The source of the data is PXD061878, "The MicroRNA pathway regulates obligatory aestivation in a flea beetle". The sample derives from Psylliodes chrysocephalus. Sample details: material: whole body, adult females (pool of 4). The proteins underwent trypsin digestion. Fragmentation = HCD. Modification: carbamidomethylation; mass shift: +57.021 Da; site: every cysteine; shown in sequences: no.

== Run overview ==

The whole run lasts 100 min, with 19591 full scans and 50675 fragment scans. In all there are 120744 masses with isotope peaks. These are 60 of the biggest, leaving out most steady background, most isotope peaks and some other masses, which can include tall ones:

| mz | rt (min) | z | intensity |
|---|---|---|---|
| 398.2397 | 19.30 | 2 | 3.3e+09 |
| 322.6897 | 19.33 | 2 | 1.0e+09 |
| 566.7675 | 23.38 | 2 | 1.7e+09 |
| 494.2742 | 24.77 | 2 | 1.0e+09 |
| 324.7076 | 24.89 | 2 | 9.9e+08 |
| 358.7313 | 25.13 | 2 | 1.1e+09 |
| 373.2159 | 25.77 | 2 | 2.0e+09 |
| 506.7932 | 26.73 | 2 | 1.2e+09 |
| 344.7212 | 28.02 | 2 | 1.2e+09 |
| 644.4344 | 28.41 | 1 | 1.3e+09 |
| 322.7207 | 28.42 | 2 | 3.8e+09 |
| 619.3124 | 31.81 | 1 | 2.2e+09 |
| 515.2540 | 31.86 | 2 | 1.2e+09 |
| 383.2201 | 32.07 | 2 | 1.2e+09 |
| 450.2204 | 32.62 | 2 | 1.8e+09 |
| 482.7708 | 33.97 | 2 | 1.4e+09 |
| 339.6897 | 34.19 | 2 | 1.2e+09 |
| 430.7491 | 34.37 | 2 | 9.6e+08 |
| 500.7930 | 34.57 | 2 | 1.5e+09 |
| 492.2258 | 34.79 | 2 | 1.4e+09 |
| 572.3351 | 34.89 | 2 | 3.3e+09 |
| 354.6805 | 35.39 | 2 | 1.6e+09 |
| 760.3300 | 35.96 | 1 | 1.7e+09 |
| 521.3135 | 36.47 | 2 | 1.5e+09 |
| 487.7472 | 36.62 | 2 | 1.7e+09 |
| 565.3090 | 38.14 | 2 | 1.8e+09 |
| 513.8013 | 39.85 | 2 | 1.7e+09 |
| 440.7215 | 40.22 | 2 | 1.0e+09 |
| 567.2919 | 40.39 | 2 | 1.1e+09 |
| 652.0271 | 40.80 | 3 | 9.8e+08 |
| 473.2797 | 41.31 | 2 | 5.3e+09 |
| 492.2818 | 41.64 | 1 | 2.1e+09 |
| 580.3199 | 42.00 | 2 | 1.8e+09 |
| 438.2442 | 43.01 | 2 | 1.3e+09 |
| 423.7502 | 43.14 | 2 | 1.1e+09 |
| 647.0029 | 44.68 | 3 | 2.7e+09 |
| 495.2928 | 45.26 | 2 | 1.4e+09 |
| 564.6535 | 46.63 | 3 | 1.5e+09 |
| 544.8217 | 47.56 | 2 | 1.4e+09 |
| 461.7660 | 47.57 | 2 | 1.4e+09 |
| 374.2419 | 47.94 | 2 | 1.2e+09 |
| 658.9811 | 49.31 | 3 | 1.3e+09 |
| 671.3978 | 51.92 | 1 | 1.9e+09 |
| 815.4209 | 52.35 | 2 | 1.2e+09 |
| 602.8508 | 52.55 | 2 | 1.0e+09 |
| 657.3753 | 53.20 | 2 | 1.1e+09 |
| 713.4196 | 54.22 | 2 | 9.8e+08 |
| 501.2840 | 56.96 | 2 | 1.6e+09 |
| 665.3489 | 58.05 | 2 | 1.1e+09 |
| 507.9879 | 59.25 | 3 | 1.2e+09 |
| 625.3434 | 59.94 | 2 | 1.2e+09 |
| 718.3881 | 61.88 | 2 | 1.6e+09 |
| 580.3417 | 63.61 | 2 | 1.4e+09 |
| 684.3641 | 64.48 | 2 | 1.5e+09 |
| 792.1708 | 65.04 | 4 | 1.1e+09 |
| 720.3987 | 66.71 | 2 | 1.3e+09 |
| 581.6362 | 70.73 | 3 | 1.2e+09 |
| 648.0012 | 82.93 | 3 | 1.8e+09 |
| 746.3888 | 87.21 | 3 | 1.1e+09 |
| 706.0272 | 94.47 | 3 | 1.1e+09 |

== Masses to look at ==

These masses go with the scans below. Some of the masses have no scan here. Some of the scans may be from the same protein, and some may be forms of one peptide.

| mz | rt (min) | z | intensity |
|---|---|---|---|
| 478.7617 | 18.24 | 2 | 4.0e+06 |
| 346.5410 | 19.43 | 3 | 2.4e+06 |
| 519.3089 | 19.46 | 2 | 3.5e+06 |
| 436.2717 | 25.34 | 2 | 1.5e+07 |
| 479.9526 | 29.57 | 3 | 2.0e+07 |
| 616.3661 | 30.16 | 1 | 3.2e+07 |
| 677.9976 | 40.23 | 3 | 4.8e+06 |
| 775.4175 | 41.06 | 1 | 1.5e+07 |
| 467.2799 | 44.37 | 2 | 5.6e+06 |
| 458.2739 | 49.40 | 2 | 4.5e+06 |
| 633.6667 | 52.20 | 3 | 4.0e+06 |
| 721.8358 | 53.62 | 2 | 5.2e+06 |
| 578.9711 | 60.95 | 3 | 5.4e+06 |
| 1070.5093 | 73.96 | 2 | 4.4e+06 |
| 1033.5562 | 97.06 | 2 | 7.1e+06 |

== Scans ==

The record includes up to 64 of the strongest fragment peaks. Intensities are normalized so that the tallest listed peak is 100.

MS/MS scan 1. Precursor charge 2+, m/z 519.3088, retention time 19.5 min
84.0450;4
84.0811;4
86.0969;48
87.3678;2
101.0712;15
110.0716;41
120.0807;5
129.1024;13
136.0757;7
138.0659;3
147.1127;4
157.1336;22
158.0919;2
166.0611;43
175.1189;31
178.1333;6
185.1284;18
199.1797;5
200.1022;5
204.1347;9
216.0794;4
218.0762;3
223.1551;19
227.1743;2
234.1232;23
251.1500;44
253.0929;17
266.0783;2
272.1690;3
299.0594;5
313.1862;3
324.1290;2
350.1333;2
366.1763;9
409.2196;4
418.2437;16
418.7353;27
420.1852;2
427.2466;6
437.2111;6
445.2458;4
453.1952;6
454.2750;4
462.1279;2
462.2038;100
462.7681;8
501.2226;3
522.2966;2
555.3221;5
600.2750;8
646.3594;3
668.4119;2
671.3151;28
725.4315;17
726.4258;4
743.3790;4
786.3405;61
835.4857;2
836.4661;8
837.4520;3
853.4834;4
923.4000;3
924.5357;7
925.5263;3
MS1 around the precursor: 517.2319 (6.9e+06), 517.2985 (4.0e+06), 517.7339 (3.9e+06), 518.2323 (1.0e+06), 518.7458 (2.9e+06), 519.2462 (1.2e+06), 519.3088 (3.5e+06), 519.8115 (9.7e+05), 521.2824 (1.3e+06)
First choice: IAQGLTHLGK, very high
Source protein: 26S proteasome non-ATPase regulatory subunit 2 (PSYICH_LOCUS4281, A0A9P0CR93)
Explained peaks: imm Q-17 84.0450; imm K-17 84.0811; imm L/I 86.0969; imm Q 101.0712; imm H 110.0716; y1-18 129.1024; y1 147.1127; a2 157.1336; b2 185.1284; y2 204.1347; b3 313.1862; GLTH internal 409.2196; y8-18^2 418.2437; y8-17^2 418.7353; y8^2 427.2466; y4 454.2750; y9^2 462.7681; y5 555.3221; y6 668.4119; y7 725.4315; y8-18 835.4857; y8-17 836.4661; y8 853.4834; y9 924.5357
Another precursor seems to contribute: IHDAYFDR [z=2] - y1 175.1189; b2 251.1500; b3 366.1763; b4 437.2111; b5 600.2750; y5 671.3151; y6 786.3405; y7 923.4000

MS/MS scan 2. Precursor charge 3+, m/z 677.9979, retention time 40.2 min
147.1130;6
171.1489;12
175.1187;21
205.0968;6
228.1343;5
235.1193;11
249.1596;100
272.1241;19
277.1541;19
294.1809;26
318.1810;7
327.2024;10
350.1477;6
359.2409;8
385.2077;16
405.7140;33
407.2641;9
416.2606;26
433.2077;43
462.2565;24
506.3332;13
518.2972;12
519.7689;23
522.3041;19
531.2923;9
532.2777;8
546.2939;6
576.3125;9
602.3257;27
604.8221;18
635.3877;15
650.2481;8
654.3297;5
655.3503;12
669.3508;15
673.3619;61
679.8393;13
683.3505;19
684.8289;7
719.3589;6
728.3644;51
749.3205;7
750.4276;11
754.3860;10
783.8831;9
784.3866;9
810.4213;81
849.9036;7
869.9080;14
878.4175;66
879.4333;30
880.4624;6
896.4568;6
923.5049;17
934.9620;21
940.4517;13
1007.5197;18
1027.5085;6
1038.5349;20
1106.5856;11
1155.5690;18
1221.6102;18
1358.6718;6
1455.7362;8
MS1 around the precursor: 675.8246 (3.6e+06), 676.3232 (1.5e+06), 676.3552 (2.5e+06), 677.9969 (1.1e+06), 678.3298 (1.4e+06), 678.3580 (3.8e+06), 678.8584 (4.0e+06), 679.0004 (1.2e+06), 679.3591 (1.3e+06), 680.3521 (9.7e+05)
First choice: YLGNEPHDVQEDIYLAR, very high
Source protein: Uncharacterized protein (PSYICH_LOCUS5404, A0A9P0CRH0)
Explained peaks: y1 175.1187; a2 249.1596; b2 277.1541; PHD internal 350.1477; y3 359.2409; y4 522.3041; y5 635.3877; y11^2 679.8393; y12-18^2 719.3589; y12^2 728.3644; y13-18^2 783.8831; y13-18^2 isotope 784.3866; y14^2 849.9036; y15-17^2 869.9080; y15^2 878.4175; y16^2 934.9620; y8 1007.5197; y9 1106.5856; y10 1221.6102; y11 1358.6718; y12 1455.7362

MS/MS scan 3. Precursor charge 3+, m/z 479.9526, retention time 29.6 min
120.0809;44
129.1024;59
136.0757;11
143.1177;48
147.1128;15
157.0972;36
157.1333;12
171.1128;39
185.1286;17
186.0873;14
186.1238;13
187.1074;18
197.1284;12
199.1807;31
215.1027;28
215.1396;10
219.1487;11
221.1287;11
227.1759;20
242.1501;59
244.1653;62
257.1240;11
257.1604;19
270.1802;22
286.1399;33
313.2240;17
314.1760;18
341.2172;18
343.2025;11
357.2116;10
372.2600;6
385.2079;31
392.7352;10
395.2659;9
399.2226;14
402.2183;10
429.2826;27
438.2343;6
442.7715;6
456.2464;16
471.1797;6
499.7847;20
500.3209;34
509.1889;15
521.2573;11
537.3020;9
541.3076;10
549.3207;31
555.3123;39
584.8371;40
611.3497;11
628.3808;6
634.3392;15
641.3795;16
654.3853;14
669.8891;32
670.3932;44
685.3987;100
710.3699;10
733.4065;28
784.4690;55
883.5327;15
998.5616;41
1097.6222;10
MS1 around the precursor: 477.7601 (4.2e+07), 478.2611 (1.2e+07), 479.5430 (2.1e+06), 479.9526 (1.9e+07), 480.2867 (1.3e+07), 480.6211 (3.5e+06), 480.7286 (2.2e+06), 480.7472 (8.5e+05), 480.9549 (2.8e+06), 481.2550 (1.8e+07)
First choice: VGLAVDVVGQAGKPK, very high
Source protein: 26S proteasome non-ATPase regulatory subunit 2 (PSYICH_LOCUS4281, A0A9P0CR93)
Explained peaks: a2 129.1024; GL-28 internal 143.1177; y1 147.1128; b2 157.0972; LA-28 internal 157.1333; GL internal 171.1128; LA internal 185.1286; GQ internal 186.0873; GK internal 186.1238; VD-28 internal 187.1074; VD internal 215.1027; y5-17^2 242.1501; y2 244.1653; GQA internal 257.1240; AGK internal 257.1604; b3 270.1802; AVD internal 286.1399; a4 313.2240; b4 341.2172; y7^2 343.2025; y3 372.2600; AVDV internal 385.2079; y8^2 392.7352; LAVD internal 399.2226; y4 429.2826; y10^2 499.7847; y5 500.3209; b6-18 537.3020; y11^2 549.3207; b6 555.3123; y12^2 584.8371; y6-17 611.3497; y6 628.3808; y13^2 641.3795; b7 654.3853; y14^2 669.8891; y14^2 isotope 670.3932; y7 685.3987; y8 784.4690; y9 883.5327; y10 998.5616; y11 1097.6222

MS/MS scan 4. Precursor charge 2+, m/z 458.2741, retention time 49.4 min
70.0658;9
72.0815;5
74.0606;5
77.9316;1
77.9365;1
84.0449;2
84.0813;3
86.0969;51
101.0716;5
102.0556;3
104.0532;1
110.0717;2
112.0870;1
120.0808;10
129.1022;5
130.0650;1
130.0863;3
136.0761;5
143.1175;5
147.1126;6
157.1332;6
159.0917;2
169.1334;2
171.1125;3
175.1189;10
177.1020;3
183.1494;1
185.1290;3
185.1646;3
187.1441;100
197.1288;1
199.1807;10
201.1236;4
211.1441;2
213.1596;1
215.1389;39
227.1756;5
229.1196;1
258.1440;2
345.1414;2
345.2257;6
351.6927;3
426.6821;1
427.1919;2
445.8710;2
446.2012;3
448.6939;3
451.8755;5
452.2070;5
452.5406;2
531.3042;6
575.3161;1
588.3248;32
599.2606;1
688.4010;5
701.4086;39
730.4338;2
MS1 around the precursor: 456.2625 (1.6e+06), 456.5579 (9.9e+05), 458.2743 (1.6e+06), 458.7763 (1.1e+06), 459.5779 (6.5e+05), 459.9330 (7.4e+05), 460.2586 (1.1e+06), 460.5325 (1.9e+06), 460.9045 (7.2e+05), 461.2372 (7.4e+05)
First choice: TLLGWGIR, very high
Source protein: Ubiquitin-like modifier-activating enzyme ATG7 (PSYICH_LOCUS1482, A0A9P0G7F2)
Explained peaks: a1 74.0606; imm L/I 86.0969; imm R-17 112.0870; LG-28 internal 143.1175; imm W 159.0917; LG internal 171.1125; y1 175.1189; a2 187.1441; b2-18 197.1288; LL-28 internal 199.1807; b2 215.1389; LL internal 227.1756; y3 345.2257; y4 531.3042; y5 588.3248; y6 701.4086

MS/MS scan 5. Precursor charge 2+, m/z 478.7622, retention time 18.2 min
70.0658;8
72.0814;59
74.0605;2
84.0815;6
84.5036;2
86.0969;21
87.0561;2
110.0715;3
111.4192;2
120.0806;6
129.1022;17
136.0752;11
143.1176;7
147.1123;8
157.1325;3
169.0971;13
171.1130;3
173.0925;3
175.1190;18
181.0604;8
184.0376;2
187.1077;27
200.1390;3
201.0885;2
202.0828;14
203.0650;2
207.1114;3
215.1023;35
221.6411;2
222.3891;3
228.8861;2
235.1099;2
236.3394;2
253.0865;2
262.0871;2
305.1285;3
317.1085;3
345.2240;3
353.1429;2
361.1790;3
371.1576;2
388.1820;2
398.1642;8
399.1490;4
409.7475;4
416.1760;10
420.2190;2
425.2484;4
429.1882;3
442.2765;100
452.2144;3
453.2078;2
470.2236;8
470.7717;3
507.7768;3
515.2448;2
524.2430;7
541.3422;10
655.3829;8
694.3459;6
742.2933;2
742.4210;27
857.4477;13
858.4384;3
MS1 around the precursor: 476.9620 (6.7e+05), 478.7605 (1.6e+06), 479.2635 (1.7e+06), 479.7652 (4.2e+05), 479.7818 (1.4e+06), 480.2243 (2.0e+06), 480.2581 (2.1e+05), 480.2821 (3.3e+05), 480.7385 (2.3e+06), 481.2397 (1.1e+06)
First choice: VDSNVPAVR, very high
Source protein: Uncharacterized protein (PSYICH_LOCUS5404, A0A9P0CRH0)
Explained peaks: imm P 70.0658; imm V 72.0814; imm N 87.0561; AV-28 internal 143.1176; PA internal 169.0971; AV internal 171.1130; y1 175.1190; a2 187.1077; SN internal 202.0828; DS internal 203.0650; b2 215.1023; y4^2 221.6411; DSN internal 317.1085; y3 345.2240; a4 388.1820; b4-18 398.1642; b4-17 399.1490; b4 416.1760; y8-18^2 420.2190; y4-17 425.2484; y4 442.2765; b5 515.2448; y5 541.3422; y6 655.3829; y7 742.4210; y8 857.4477

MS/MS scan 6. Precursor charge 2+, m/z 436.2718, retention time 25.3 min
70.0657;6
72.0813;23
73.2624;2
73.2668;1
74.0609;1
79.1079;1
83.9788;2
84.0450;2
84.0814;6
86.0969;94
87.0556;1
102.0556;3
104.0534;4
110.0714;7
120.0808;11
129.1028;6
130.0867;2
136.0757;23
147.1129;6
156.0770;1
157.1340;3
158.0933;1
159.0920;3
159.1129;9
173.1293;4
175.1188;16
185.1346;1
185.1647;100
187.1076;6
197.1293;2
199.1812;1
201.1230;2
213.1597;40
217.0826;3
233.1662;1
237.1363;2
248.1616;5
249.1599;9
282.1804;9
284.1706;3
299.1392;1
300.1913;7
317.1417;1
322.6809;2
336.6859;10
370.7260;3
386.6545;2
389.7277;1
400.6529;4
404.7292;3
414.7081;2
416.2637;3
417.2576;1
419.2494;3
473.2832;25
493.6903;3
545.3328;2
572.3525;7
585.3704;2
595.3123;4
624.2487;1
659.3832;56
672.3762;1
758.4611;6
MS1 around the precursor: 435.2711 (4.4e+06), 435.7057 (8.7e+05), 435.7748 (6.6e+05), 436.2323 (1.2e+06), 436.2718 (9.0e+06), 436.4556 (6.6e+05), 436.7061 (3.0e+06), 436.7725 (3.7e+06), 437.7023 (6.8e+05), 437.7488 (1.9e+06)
First choice: IVSVGGIAR, very high
Source protein: Uncharacterized protein (PSYICH_LOCUS5404, A0A9P0CRH0)
Explained peaks: imm V 72.0813; imm L/I 86.0969; y1-17 158.0933; VS-28 internal 159.1129; y1 175.1188; a2 185.1647; VS internal 187.1076; b2 213.1597; b3-18 282.1804; b3 300.1913; y8-18^2 370.7260; y4 416.2637; y5 473.2832; y6 572.3525; y7 659.3832

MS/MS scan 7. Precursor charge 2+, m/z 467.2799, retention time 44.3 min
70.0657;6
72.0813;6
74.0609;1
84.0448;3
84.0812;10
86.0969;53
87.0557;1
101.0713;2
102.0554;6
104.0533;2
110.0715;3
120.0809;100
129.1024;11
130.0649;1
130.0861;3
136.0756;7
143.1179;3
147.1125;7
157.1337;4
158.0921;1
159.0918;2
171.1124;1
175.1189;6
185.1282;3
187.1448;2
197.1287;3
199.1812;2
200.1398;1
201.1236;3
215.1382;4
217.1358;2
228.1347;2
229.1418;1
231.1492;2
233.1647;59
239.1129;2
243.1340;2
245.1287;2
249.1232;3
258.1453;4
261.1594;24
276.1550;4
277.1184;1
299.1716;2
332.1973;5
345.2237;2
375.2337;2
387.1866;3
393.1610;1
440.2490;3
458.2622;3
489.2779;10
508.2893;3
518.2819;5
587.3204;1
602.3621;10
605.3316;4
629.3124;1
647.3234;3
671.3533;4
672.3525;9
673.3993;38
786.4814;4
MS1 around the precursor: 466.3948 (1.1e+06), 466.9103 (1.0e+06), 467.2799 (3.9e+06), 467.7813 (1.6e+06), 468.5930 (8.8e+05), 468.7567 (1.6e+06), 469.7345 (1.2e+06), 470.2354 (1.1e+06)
First choice: FLALNLSR, very high
Source protein: Ubiquitin-like modifier-activating enzyme ATG7 (PSYICH_LOCUS1482, A0A9P0G7F2)
Explained peaks: imm L/I 86.0969; imm N 87.0557; imm F 120.0809; LA-28 internal 157.1337; y1-17 158.0921; y1 175.1189; LA internal 185.1282; LN-28 internal 200.1398; LS internal 201.1236; LN internal 228.1347; a2 233.1647; b2 261.1594; ALN internal 299.1716; b3 332.1973; y3 375.2337; y4 489.2779; y5 602.3621; y6 673.3993; y7 786.4814

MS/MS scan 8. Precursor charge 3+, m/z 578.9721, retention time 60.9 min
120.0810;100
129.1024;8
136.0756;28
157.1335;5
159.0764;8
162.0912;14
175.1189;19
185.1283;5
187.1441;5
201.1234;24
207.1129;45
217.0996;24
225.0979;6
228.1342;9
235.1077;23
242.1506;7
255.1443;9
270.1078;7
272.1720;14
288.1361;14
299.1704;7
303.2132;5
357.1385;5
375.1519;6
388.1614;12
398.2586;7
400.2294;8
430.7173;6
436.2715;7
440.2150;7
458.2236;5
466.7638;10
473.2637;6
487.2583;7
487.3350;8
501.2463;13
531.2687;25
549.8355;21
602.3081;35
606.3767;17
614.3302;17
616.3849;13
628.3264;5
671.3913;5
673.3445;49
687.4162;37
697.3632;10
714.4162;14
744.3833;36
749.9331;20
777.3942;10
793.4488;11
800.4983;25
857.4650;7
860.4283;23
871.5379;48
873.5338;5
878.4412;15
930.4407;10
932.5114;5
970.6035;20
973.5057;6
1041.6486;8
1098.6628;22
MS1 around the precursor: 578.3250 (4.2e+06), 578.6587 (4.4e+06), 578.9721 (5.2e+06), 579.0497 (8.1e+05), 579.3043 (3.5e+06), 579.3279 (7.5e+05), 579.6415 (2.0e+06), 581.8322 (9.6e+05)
First choice: SHYLLYTLAAAMQPR, very high
Source protein: 26S proteasome non-ATPase regulatory subunit 2 (PSYICH_LOCUS4281, A0A9P0CR93)
Explained peaks: imm Y 136.0756; y1 175.1189; b2 225.0979; y2-17 255.1443; y2 272.1720; b3 388.1614; y3 400.2294; b7-18^2 430.7173; b8-18^2 487.2583; b4 501.2463; y4 531.2687; y5 602.3081; b5 614.3302; y6 673.3445; y7 744.3833; b6 777.3942; y8 857.4650; b7-18 860.4283; b7 878.4412; b8-18 973.5057
Another precursor seems to contribute: FSASELGAVAIAEAIKR [z=3] - b2 235.1077; y2 303.2132; y4 487.3350; y6 687.4162; y7 800.4983; y8 871.5379; y9 970.6035; y10 1041.6486; y11 1098.6628

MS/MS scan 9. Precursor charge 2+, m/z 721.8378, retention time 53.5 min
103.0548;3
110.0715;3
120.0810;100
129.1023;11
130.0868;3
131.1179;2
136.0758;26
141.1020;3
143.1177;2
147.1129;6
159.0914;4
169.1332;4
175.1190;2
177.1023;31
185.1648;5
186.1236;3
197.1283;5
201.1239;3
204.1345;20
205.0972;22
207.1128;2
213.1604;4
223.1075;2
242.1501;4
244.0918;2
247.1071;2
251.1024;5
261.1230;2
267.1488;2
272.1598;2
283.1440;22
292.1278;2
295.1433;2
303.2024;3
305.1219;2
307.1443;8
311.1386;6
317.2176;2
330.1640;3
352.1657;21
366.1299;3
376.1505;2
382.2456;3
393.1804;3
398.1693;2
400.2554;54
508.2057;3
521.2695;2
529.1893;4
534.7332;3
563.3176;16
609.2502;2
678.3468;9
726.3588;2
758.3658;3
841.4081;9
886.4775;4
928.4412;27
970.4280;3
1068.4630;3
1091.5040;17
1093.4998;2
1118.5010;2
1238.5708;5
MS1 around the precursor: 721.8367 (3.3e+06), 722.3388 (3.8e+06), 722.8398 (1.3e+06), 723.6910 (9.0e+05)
First choice: GFFYSYDYPVGK, very high
Source protein: Uncharacterized protein (PSYICH_LOCUS5404, A0A9P0CRH0)
Explained peaks: imm F 120.0810; y1-18 129.1023; y1-17 130.0868; imm Y 136.0758; y1 147.1129; PV-28 internal 169.1332; a2 177.1023; y2-18 186.1236; PV internal 197.1283; y2 204.1345; b2 205.0972; YS-28 internal 223.1075; YS internal 251.1024; YP internal 261.1230; FF-28 internal 267.1488; FY-28 internal 283.1440; FF internal 295.1433; y3 303.2024; FY internal 311.1386; b3 352.1657; SYD internal 366.1299; DYP internal 376.1505; y4-18 382.2456; FYS internal 398.1693; y4 400.2554; YSYD internal 529.1893; y5 563.3176; y6 678.3468; y7 841.4081; y8 928.4412; y9 1091.5040; y10 1238.5708

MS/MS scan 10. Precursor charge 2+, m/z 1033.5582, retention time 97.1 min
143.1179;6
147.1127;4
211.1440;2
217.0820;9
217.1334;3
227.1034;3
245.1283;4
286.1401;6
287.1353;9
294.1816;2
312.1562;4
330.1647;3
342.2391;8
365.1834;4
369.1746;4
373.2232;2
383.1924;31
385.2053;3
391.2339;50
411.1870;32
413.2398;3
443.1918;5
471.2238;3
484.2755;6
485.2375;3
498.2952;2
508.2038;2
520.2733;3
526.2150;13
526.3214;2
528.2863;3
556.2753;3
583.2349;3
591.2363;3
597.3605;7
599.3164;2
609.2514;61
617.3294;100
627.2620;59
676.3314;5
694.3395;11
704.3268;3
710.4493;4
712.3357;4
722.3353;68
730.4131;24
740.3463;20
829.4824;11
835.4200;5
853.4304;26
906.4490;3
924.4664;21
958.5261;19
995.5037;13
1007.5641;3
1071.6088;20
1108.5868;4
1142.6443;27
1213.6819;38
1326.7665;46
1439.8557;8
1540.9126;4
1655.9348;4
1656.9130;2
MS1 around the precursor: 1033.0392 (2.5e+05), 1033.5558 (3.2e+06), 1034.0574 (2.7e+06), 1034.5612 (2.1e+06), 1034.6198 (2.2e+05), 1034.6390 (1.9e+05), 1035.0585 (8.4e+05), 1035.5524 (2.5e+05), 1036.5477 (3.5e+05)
First choice: [Gln->pyro-Glu]-QEGIDTIIAALEVIPEPFK, very high
Source protein: 26S proteasome non-ATPase regulatory subunit 2 (PSYICH_LOCUS4281, A0A9P0CR93)
Explained peaks: y1 147.1127; IP internal 211.1440; DT internal 217.0820; PF-28 internal 217.1334; PE internal 227.1034; PF internal 245.1283; GID internal 286.1401; y2 294.1816; IDT-18 internal 312.1562; IDT internal 330.1647; y3-18 373.2232; a4 383.1924; AALE internal 385.2053; y3 391.2339; b4 411.1870; ALEV internal 413.2398; PEPF internal 471.2238; b5-18 508.2038; y4 520.2733; b5 526.2150; y5-18 599.3164; b6-18 609.2514; y5 617.3294; b6 627.2620; b7-18 722.3353; y6 730.4131; b7 740.3463; y7 829.4824; b8-18 835.4200; b8 853.4304; b9-18 906.4490; b9 924.4664; y8 958.5261; b10 995.5037; y9 1071.6088; b11 1108.5868; y10 1142.6443; y11 1213.6819; y12 1326.7665; y13 1439.8557; y15 1655.9348

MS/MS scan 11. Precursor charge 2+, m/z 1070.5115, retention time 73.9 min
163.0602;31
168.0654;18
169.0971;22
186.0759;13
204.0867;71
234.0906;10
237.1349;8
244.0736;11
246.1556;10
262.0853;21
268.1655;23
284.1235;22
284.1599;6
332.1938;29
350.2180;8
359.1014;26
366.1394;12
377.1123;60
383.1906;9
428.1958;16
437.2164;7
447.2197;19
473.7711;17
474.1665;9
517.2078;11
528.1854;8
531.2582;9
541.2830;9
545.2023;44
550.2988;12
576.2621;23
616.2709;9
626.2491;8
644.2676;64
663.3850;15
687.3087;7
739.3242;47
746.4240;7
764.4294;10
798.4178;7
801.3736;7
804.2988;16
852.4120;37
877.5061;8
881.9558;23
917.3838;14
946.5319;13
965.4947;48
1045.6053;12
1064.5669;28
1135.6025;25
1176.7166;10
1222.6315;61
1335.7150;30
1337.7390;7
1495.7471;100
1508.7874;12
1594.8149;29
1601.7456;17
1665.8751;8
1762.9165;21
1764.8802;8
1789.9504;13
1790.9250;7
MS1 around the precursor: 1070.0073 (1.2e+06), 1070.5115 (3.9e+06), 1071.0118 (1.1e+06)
First choice: no confident match

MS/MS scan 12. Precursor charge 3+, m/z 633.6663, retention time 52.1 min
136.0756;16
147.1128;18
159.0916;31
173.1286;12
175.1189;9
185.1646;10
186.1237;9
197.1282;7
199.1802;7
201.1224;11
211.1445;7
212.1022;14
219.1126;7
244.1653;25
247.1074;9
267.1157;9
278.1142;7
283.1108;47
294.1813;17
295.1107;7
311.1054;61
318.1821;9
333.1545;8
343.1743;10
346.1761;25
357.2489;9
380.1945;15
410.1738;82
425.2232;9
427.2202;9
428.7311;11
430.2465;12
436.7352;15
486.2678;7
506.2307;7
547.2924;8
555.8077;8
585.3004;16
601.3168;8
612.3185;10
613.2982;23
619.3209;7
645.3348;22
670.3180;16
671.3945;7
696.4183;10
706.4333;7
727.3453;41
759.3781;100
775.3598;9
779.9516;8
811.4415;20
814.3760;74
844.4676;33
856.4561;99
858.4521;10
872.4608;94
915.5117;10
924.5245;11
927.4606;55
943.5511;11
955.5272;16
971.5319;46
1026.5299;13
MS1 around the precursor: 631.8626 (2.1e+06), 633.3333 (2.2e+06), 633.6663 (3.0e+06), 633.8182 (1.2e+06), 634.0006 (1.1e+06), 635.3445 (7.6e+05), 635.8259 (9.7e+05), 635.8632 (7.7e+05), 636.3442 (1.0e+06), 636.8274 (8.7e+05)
First choice: RPLYDNIVLSGGSTMFK picked at isotope +1, very high
Source protein: Actin-related protein 3 (PSYICH_LOCUS3350, A0A9P0CMN3)
Explained peaks: imm Y 136.0756; y1 147.1128; LS-28 internal 173.1286; b3-18^2 175.1189; LS internal 201.1224; PL internal 211.1445; y2 294.1813; b6^2 380.1945; y3 425.2232; b7^2 436.7352; b8^2 486.2678; y5 613.2982; b5 645.3348; y6 670.3180; y7 727.3453; b6 759.3781; y8 814.3760; a7 844.4676; b7 872.4608; y9 927.4606; b8 971.5319; y10 1026.5299

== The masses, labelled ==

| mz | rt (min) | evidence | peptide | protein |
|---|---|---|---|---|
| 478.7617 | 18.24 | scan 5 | VDSNVPAVR | Uncharacterized protein (A0A9P0CRH0) |
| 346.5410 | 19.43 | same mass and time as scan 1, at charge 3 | IAQGLTHLGK | 26S proteasome non-ATPase regulatory subunit 2 (A0A9P0CR93) |
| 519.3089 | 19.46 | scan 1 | IAQGLTHLGK | 26S proteasome non-ATPase regulatory subunit 2 (A0A9P0CR93) |
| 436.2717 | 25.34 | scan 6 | IVSVGGIAR | Uncharacterized protein (A0A9P0CRH0) |
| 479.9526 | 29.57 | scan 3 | VGLAVDVVGQAGKPK | 26S proteasome non-ATPase regulatory subunit 2 (A0A9P0CR93) |
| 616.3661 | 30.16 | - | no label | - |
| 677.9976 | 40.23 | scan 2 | YLGNEPHDVQEDIYLAR | Uncharacterized protein (A0A9P0CRH0) |
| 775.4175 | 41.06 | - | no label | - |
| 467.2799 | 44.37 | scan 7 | FLALNLSR | Ubiquitin-like modifier-activating enzyme ATG7 (A0A9P0G7F2) |
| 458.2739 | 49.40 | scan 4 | TLLGWGIR | Ubiquitin-like modifier-activating enzyme ATG7 (A0A9P0G7F2) |
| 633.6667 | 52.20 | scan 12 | RPLYDNIVLSGGSTMFK picked at isotope +1 | Actin-related protein 3 (A0A9P0CMN3) |
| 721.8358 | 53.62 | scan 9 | GFFYSYDYPVGK | Uncharacterized protein (A0A9P0CRH0) |
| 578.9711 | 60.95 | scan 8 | SHYLLYTLAAAMQPR | 26S proteasome non-ATPase regulatory subunit 2 (A0A9P0CR93) |
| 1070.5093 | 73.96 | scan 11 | no label | - |
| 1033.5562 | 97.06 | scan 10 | [Gln->pyro-Glu]-QEGIDTIIAALEVIPEPFK | 26S proteasome non-ATPase regulatory subunit 2 (A0A9P0CR93) |

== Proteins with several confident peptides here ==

- Scans 1, 3, 8 and 10: 4 peptides of 26S proteasome non-ATPase regulatory subunit 2 (PSYICH_LOCUS4281, A0A9P0CR93). These scans cover residues 553-571, 746-755, 796-810 and 828-842 of its 890 residues.
- Scans 2, 5, 6 and 9: 4 peptides of Uncharacterized protein (PSYICH_LOCUS5404, A0A9P0CRH0). These scans cover residues 49-74 and 396-416 of its 453 residues.
- Scans 4 and 7: 2 peptides of Ubiquitin-like modifier-activating enzyme ATG7 (PSYICH_LOCUS1482, A0A9P0G7F2). These scans cover residues 253-260 and 361-368 of its 688 residues.